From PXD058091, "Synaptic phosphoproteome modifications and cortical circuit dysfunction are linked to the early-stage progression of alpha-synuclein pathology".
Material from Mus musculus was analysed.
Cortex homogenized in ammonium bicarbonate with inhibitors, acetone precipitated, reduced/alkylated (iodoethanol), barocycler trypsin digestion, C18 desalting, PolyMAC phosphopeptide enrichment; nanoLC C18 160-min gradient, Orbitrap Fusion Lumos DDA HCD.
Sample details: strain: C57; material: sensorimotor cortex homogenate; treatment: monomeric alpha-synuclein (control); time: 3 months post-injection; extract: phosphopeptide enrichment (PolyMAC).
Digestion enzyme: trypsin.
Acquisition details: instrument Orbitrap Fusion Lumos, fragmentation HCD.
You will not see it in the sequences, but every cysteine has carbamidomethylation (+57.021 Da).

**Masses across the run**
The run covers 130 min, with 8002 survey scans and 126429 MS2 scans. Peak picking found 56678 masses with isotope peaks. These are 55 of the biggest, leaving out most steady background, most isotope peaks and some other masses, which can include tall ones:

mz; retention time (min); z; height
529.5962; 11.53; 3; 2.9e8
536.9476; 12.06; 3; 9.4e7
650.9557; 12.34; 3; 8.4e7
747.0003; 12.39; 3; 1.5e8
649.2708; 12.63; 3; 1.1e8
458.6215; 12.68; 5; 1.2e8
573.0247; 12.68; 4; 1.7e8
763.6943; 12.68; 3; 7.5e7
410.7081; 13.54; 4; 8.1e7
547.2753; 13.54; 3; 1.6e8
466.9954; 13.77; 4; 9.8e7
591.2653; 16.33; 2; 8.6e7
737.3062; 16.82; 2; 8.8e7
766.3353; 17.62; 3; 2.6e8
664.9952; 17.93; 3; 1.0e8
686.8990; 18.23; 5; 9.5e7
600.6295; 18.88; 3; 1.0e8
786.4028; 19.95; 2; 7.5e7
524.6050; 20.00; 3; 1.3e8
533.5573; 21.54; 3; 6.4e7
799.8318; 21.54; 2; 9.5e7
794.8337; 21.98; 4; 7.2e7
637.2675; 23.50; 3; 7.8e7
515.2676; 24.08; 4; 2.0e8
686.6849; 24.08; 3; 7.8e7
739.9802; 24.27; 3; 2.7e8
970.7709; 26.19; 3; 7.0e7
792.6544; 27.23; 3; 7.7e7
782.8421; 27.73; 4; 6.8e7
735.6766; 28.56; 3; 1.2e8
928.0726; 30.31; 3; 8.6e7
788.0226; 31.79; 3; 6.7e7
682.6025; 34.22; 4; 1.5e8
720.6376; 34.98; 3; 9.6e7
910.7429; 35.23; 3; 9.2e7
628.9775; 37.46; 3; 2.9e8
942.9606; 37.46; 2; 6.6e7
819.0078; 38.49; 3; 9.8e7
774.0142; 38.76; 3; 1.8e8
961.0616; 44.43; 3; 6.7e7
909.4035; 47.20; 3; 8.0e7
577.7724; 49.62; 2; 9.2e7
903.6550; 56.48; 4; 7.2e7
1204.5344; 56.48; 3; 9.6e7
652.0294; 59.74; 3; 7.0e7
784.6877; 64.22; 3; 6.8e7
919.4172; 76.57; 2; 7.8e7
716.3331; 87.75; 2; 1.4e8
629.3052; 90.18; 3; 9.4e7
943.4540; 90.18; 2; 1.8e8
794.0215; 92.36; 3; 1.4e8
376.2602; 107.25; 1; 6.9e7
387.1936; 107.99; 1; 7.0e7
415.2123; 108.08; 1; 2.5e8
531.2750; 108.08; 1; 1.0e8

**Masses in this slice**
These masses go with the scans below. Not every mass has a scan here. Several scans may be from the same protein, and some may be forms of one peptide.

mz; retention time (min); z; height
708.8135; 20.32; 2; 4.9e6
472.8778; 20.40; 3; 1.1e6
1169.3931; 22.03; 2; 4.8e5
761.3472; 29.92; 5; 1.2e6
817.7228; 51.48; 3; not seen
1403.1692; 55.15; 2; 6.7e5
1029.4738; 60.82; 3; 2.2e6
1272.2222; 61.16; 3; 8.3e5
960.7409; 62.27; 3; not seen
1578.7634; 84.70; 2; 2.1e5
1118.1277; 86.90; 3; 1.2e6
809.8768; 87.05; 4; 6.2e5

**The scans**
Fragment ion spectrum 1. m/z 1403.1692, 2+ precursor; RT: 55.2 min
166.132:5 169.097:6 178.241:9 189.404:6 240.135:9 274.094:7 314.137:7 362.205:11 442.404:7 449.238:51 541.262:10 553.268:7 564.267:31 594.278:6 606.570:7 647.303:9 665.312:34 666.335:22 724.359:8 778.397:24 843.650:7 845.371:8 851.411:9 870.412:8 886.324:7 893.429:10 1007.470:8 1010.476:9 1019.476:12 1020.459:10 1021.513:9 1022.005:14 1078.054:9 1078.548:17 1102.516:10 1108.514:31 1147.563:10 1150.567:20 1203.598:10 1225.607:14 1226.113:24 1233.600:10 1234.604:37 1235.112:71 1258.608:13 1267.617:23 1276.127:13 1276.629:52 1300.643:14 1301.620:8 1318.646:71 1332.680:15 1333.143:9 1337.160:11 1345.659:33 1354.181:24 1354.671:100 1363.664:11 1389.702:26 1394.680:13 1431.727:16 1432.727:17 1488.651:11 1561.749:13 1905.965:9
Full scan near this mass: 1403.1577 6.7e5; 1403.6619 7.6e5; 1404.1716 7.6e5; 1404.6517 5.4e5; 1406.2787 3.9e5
ID: VGT(ph)PTDIHSEKELPITNDITDSSQK (favoured, 75%); else VGTPT(ph)DIHSEKELPITNDITDSSQK (outside chance, 20%)
Localization is not certain.
Protein: Ankyrin-2 (Ank2, Q8C8R3)
Assignments for the leading candidate:
* 240.14 = b3-H3PO4
* 314.14 = int PTD
* 362.21 = y3
* 449.24 = y4
* 541.26 = int PITND
* 553.27 = b6-H3PO4
* 564.27 = y5
* 647.30 = y6-H2O
* 665.31 = y6
* 778.40 = y7
* 893.43 = y8
* 1007.47 = y9
* 1019.48 = b10-H3PO4
* 1021.51 = y18++
* 1078.05 = y19++
* 1078.55 = y19++ M+1
* 1108.51 = y10
* 1147.56 = b11-H3PO4
* 1203.60 = y11-H2O
* 1225.61 = y22-H2O++
* 1226.11 = y22-NH3++
* 1234.60 = y22++
* 1235.11 = y22++ M+1
* 1276.13 = y23-H3PO4++
* 1276.63 = b12-H3PO4
* 1300.64 = y12-H2O
* 1301.62 = y12-NH3
* 1318.65 = y12
* 1354.18 = precursor-H3PO4++
* 1389.70 = b13-H3PO4
* 1431.73 = y13
* 1432.73 = y13 M+1

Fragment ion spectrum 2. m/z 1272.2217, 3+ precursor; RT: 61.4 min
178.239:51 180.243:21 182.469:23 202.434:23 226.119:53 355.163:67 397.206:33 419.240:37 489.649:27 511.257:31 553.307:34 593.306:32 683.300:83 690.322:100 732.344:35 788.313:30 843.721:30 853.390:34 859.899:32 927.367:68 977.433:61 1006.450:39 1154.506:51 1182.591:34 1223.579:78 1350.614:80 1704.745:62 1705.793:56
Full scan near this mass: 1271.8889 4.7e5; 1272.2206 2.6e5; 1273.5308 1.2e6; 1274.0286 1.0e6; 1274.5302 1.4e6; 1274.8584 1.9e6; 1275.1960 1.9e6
ID: RYVS(ph)SDGTEKEEVTMQGMPQEPVNIEDGDNYSK at M+2 (uncertain, 40%); else RYVSS(ph)DGTEKEEVTMQGMPQEPVNIEDGDNYSK at M+2 (outside chance, 35%); else RYVSSDGT(ph)EKEEVTMQGMPQEPVNIEDGDNYSK at M+2 (outside chance, 10%)
Localization is not certain.
Protein: Ankyrin-2 (Ank2, Q8C8R3)
Assignments for the leading candidate:
* 226.12 = int PQ
* 355.16 = int PQE
* 397.21 = y3
* 419.24 = b3
* 511.26 = y4
* 683.30 = y6
* 690.32 = b6-H3PO4
* 927.37 = y8
* 977.43 = b9-H3PO4
* 1154.51 = y10
* 1350.61 = y12
* 1704.75 = y15

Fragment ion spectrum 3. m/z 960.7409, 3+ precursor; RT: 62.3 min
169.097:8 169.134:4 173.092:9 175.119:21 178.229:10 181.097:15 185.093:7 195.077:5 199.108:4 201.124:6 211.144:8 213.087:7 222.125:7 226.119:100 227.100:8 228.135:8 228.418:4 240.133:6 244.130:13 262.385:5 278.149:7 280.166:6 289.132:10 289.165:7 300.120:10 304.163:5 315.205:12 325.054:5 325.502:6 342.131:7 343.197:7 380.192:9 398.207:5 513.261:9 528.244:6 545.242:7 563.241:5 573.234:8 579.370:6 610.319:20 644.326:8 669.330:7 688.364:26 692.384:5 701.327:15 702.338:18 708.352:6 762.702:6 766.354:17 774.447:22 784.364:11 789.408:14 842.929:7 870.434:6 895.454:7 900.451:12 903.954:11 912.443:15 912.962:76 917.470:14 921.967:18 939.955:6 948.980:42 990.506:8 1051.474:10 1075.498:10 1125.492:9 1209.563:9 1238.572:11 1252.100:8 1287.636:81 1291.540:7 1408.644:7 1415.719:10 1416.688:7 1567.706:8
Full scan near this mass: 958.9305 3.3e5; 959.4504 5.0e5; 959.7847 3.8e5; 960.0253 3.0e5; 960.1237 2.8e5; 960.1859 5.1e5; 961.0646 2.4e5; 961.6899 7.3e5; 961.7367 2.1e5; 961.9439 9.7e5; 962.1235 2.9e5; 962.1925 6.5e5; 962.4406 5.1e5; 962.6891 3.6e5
ID: T(ph)PEDIS(ph)T(ph)PPEGTKPCLQTPVTSER (favoured, 80%)
Protein: Ankyrin-2 (Ank2, Q8C8R3), if the peptide is right
Assignments:
* 175.12 = y1
* 181.10 = b2-H3PO4
* 304.16 = y2
* 342.13 = int PED
* 343.20 = int LQT
* 610.32 = int PPEGTK
* 644.33 = y11++
* 688.36 = y6
* 789.41 = y7
* 842.93 = y15-H2O++
* 900.45 = y16++
* 917.47 = y8
* 948.98 = y17++
* 990.51 = y18-H3PO4++
* 1287.64 = y11
* 1415.72 = y12

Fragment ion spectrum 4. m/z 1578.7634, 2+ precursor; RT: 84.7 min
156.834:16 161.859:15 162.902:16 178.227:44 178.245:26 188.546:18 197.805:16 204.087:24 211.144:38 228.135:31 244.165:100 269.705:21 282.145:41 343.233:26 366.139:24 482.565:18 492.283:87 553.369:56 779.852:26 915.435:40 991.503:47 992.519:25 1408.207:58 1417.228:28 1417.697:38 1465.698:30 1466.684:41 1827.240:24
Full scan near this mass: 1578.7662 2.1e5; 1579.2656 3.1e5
ID: VQPPSPLPSSIDSNSSPEEAT(ph)QFQPIVPK (outside chance, 35%); else VQPPSPLPSSIDSNSS(ph)PEEATQFQPIVPK (outside chance, 10%); else VQPPS(ph)PLPSSIDSNSSPEEATQFQPIVPK (outside chance, 5%)
Localization is not certain.
Protein: Ankyrin-2 (Ank2, Q8C8R3), if the peptide is right
Assignments for the leading candidate:
* 228.14 = b2
* 244.17 = y2
* 282.15 = int PPS
* 343.23 = y3
* 492.28 = int PPSPL
* 553.37 = y5
* 1466.68 = y12

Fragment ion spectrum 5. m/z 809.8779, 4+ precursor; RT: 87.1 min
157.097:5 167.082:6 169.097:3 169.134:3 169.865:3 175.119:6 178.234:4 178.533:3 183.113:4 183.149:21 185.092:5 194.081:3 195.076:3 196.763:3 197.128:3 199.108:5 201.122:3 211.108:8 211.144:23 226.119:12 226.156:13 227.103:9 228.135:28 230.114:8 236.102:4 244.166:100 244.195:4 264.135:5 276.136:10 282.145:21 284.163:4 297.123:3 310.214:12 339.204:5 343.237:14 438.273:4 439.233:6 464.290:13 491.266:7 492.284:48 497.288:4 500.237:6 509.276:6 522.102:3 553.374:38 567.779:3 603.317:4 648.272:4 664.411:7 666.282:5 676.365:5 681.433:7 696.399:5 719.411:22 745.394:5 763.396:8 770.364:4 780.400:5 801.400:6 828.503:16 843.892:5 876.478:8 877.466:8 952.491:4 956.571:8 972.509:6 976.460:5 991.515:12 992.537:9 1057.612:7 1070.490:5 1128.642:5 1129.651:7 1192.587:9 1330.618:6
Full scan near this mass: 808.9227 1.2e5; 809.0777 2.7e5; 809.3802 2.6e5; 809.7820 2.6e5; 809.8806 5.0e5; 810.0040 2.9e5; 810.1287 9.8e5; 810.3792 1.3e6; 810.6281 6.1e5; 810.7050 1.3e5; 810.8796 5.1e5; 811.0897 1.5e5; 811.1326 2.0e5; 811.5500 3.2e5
ID: VQPPSPLPS(ph)SIDSNSS(ph)PEEATQFQPIVPK (outside chance, 15%); else VQPPSPLPSS(ph)IDSNSS(ph)PEEATQFQPIVPK (outside chance, 15%); else VQPPSPLPSSIDSNS(ph)S(ph)PEEATQFQPIVPK (outside chance, 15%); else VQPPSPLPSSIDS(ph)NSS(ph)PEEATQFQPIVPK (outside chance, 10%)
Localization is not certain.
Protein: Ankyrin-2 (Ank2, Q8C8R3), if the peptide is right
Assignments for the leading candidate:
* 157.10 = int PS-CO
* 167.08 = int PS-H2O
* 169.13 = int VP-CO
* 183.11 = int SI-H2O
* 183.15 = int PL-CO
* 185.09 = int PS
* 197.13 = int VP
* 199.11 = int PE-CO
* 201.12 = int SI
* 211.11 = b2-NH3
* 211.14 = int PL
* 226.12 = int QP
* 226.16 = y2-H2O
* 227.10 = int PE
* 228.14 = b2
* 230.11 = int TQ
* 244.17 = y2
* 264.14 = int PPS-H2O
* 276.14 = int QF
* 282.15 = int PPS
* 310.21 = int PIV
* 339.20 = int QPI
* 343.24 = y3
* 438.27 = int QPIV
* 491.27 = b5-H2O
* 492.28 = int PPSPL
* 509.28 = b5
* 553.37 = y5
* 664.41 = y6-NH3
* 681.43 = y6
* 719.41 = b7
* 828.50 = y7
* 956.57 = y8
* 972.51 = b10-H3PO4
* 1057.61 = y9
* 1070.49 = b10
* 1128.64 = y10
* 1129.65 = y10 M+1

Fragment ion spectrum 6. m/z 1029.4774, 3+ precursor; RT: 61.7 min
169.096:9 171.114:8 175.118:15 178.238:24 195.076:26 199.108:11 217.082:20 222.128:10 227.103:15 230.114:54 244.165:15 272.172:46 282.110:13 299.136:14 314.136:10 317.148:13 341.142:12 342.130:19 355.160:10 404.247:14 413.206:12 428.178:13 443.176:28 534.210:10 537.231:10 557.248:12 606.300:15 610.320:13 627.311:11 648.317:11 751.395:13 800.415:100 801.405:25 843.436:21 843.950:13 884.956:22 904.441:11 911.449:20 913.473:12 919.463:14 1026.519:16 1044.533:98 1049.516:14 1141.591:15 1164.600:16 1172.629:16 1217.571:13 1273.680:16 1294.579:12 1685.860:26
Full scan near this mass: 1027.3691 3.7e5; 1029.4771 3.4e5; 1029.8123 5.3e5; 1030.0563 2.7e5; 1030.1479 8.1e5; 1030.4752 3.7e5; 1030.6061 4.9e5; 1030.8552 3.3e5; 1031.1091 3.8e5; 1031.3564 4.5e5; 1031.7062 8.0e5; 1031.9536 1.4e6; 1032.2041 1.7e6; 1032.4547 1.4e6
ID: TQSESETQESLT(ph)PSEVTKPFPPSDASVK (favoured, 80%)
Protein: Ankyrin-2 (Ank2, Q8C8R3), if the peptide is right
Assignments:
* 217.08 = int SE
* 230.11 = b2
* 299.14 = b3-H2O
* 314.14 = int PSE
* 317.15 = b3
* 404.25 = y4
* 428.18 = b4-H2O
* 606.30 = y6
* 751.40 = y14++
* 800.42 = y8
* 843.44 = y16++
* 884.96 = y17-H3PO4++
* 1026.52 = y10-H2O
* 1044.53 = y10
* 1172.63 = y11
* 1273.68 = y12
* 1685.86 = y16

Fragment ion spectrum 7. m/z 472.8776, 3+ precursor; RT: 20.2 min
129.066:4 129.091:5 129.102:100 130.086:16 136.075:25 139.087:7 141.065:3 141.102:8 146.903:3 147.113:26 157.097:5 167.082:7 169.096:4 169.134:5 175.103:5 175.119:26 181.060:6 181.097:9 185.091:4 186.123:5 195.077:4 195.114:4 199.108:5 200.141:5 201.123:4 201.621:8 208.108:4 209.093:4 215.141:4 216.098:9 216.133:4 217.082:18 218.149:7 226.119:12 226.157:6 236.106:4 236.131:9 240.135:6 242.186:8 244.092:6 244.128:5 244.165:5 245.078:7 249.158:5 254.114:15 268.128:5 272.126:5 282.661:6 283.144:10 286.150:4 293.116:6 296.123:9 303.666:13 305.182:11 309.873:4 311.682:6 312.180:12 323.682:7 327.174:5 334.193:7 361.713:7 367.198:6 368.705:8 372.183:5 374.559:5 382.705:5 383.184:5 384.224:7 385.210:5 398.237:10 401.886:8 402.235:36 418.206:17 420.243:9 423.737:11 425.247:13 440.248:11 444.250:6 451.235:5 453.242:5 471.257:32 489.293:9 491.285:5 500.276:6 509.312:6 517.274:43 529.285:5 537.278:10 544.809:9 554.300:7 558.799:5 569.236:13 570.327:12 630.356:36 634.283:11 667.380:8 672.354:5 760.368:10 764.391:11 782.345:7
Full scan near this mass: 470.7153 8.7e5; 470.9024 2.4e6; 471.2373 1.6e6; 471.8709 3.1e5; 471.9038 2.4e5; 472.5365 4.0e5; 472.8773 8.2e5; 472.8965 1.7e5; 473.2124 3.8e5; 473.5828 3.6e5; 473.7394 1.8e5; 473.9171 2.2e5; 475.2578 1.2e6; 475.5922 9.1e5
ID: NEKLS(ph)PVS(ph)PSAK (secure, 99%)
Protein: Ankyrin-2 (Ank2, Q8C8R3)
Assignments:
* 129.10 = y1-H2O
* 130.09 = y1-NH3
* 147.11 = y1
* 200.14 = y2-H2O
* 201.12 = y2-NH3
* 201.62 = y4++
* 216.10 = a2
* 218.15 = y2
* 236.13 = y5-H3PO4++
* 244.09 = b2
* 305.18 = y3
* 334.19 = y7-H3PO4++
* 372.18 = b3
* 383.18 = y7++
* 384.22 = y4-H2O
* 385.21 = y4-NH3
* 402.24 = y4
* 471.26 = y5-H3PO4
* 569.24 = y5
* 570.33 = y6-H3PO4
* 667.38 = y7-H3PO4

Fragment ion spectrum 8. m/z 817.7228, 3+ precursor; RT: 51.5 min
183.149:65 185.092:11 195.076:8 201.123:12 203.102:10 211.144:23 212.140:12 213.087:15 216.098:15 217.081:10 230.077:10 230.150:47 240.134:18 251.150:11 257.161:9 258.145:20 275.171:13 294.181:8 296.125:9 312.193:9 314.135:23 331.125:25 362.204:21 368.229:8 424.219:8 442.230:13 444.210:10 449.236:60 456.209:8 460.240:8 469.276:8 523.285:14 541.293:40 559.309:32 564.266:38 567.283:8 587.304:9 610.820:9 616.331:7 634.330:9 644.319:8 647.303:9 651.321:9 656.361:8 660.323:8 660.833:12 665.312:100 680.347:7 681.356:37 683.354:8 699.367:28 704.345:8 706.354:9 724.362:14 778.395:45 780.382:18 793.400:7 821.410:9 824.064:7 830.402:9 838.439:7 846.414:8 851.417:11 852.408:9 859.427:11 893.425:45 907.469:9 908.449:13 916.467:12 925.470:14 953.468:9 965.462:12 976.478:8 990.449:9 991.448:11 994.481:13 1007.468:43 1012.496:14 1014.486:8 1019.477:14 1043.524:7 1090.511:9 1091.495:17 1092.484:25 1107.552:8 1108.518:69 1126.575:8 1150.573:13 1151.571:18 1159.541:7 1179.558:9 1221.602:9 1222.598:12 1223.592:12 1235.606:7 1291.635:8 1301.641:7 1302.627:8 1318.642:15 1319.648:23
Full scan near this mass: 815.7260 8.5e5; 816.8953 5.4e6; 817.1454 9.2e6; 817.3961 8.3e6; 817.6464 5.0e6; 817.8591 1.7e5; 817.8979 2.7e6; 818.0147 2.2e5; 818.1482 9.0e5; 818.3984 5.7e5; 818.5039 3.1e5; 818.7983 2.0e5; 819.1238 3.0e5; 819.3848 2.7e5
ID: TDIHS(ph)EKELPITNDITDSSQK (favoured, 80%); else T(ph)DIHSEKELPITNDITDSSQK (outside chance, 10%)
Localization is not certain.
Protein: Ankyrin-2 (Ank2, Q8C8R3)
Assignments for the leading candidate:
* 217.08 = b2
* 257.16 = y2-H2O
* 258.15 = y2-NH3
* 275.17 = y2
* 294.18 = int PIT-H2O
* 312.19 = int PIT
* 331.13 = int TND
* 362.20 = y3
* 444.21 = int ITND
* 449.24 = y4
* 564.27 = y5
* 647.30 = y6-H2O
* 651.32 = y12-NH3++
* 665.31 = y6
* 778.40 = y7
* 893.43 = y8
* 990.45 = y9-NH3
* 991.45 = y9-NH3 M+1
* 1007.47 = y9
* 1012.50 = y18-H3PO4++
* 1090.51 = y10-H2O
* 1091.50 = y10-NH3
* 1108.52 = y10
* 1126.58 = y20-H3PO4++
* 1221.60 = y11
* 1222.60 = y11 M+1
* 1223.59 = y11 M+2
* 1301.64 = y12-NH3
* 1318.64 = y12
* 1319.65 = y12 M+1

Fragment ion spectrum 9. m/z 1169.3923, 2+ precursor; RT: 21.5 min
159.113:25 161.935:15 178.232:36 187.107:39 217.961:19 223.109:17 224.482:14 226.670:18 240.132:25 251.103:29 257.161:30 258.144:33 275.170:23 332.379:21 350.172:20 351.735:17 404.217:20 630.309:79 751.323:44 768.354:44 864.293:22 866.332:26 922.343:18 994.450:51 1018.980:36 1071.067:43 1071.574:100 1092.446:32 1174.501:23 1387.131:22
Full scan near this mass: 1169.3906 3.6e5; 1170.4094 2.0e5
ID: SVYSGQDDES(ph)PES(ph)S(ph)PEEQK (favoured, 75%); else SVYS(ph)GQDDES(ph)PESS(ph)PEEQK (outside chance, 10%)
Localization is not certain.
Protein: Ankyrin-2 (Ank2, Q8C8R3)
Assignments for the leading candidate:
* 159.11 = a2
* 187.11 = b2
* 257.16 = y2-H2O
* 258.14 = y2-NH3
* 275.17 = y2
* 350.17 = b3
* 404.22 = y3
* 630.31 = y5
* 866.33 = y7-H3PO4

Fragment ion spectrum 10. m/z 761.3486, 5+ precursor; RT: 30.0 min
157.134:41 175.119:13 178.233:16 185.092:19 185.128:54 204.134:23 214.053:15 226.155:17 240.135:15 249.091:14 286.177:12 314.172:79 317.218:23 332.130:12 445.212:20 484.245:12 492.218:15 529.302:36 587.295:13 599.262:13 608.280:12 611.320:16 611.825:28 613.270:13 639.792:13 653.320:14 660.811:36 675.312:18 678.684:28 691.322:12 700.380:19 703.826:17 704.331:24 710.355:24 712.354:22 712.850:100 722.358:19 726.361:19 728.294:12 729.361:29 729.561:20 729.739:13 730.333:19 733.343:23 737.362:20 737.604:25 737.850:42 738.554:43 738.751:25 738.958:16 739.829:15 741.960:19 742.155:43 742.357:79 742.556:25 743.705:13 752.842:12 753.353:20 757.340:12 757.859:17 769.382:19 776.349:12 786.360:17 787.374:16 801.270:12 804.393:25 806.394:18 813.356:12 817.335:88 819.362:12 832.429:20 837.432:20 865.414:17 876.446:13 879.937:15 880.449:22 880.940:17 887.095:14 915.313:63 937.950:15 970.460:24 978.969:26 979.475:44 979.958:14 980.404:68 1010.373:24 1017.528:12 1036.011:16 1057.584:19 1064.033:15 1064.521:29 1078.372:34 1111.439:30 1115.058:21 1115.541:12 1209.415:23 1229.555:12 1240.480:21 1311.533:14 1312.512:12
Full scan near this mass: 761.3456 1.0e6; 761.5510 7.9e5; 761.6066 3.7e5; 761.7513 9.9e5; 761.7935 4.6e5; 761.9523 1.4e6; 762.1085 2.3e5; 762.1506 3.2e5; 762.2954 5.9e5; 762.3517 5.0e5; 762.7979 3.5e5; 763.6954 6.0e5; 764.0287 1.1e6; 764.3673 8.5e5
ID: SPEDVVVTNSSNRTVSGEESHCESHDLETESEQK (outside chance, 20%); else TGGIGDSRPPSFHPNVASSRDGM(ox)DNETGTESMVSHR at M+1 (outside chance, 10%)
Different peptides fit this precursor.
Protein: Ankyrin-2 (Ank2, Q8C8R3), if the peptide is right
Assignments for the leading candidate:
* 185.09 = b2
* 599.26 = y10-H2O++
* 608.28 = y10++
* 726.36 = b7
* 865.41 = b17++
* 1115.54 = b11
* 1229.56 = b12

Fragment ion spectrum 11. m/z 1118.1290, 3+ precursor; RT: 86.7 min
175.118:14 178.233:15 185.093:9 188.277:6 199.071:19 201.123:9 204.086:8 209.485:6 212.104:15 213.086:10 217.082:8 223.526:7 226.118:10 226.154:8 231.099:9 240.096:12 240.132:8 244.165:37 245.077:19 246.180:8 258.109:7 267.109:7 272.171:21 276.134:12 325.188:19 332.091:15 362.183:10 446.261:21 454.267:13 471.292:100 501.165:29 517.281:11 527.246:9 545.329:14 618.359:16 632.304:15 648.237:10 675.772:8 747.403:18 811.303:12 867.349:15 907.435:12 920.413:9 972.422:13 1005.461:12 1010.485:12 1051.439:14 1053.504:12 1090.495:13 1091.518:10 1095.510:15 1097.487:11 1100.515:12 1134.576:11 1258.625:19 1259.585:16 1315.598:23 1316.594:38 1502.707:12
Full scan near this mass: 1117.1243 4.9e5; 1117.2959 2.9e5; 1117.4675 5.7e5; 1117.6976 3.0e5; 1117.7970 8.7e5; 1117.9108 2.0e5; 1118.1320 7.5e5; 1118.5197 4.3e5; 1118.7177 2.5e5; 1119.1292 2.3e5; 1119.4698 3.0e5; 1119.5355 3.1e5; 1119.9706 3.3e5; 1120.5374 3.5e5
ID: ESESS(ph)DHPPMVSEEDISVGYSTFQDCLPK at M+2 (outside chance, 35%); else ESES(ph)SDHPPMVSEEDISVGYSTFQDCLPK at M+2 (outside chance, 30%); else ESESSDHPPMVS(ph)EEDISVGYSTFQDCLPK at M+2 (outside chance, 10%); else ES(ph)ESSDHPPMVSEEDISVGYSTFQDCLPK at M+2 (outside chance, 5%)
Localization is not certain.
Protein: Ankyrin-2 (Ank2, Q8C8R3), if the peptide is right
Assignments for the leading candidate:
* 199.07 = b2-H2O
* 217.08 = b2
* 226.15 = y2-H2O
* 244.17 = y2
* 517.28 = y4
* 632.30 = y5
* 907.44 = y7
* 1095.51 = y9
* 1315.60 = y11
* 1316.59 = y11 M+1

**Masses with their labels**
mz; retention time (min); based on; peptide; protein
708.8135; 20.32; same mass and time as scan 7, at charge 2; NEKLS(ph)PVS(ph)PSAK; Ank2
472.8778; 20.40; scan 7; NEKLS(ph)PVS(ph)PSAK; Ank2
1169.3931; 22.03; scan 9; SVYSGQDDES(ph)PES(ph)S(ph)PEEQK (site uncertain); Ank2
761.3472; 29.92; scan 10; SPEDVVVTNSSNRTVSGEESHCESHDLETESEQK (only a guess); Ank2, if the peptide is right
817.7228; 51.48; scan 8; TDIHS(ph)EKELPITNDITDSSQK (site uncertain); Ank2
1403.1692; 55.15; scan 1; VGT(ph)PTDIHSEKELPITNDITDSSQK (site uncertain); Ank2
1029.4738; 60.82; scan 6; TQSESETQESLT(ph)PSEVTKPFPPSDASVK (uncertain); Ank2, if the peptide is right
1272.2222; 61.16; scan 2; RYVS(ph)SDGTEKEEVTMQGMPQEPVNIEDGDNYSK at M+2 (site uncertain); Ank2
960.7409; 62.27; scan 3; T(ph)PEDIS(ph)T(ph)PPEGTKPCLQTPVTSER (uncertain); Ank2, if the peptide is right
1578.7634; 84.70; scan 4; VQPPSPLPSSIDSNSSPEEAT(ph)QFQPIVPK (only a guess); Ank2, if the peptide is right
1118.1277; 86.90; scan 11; ESESS(ph)DHPPMVSEEDISVGYSTFQDCLPK at M+2 (only a guess); Ank2, if the peptide is right
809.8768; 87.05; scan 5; VQPPSPLPS(ph)SIDSNSS(ph)PEEATQFQPIVPK (only a guess); Ank2, if the peptide is right

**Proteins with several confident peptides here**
- Scans 1, 2, 7, 8 and 9: 5 peptides of Ankyrin-2 (Ank2, Q8C8R3). These scans cover residues 1812-1823, 2230-2254, 3217-3235 and 3847-3879 of its 3898 residues. Scans 3, 4, 5, 6, 10 and 11 may belong here too.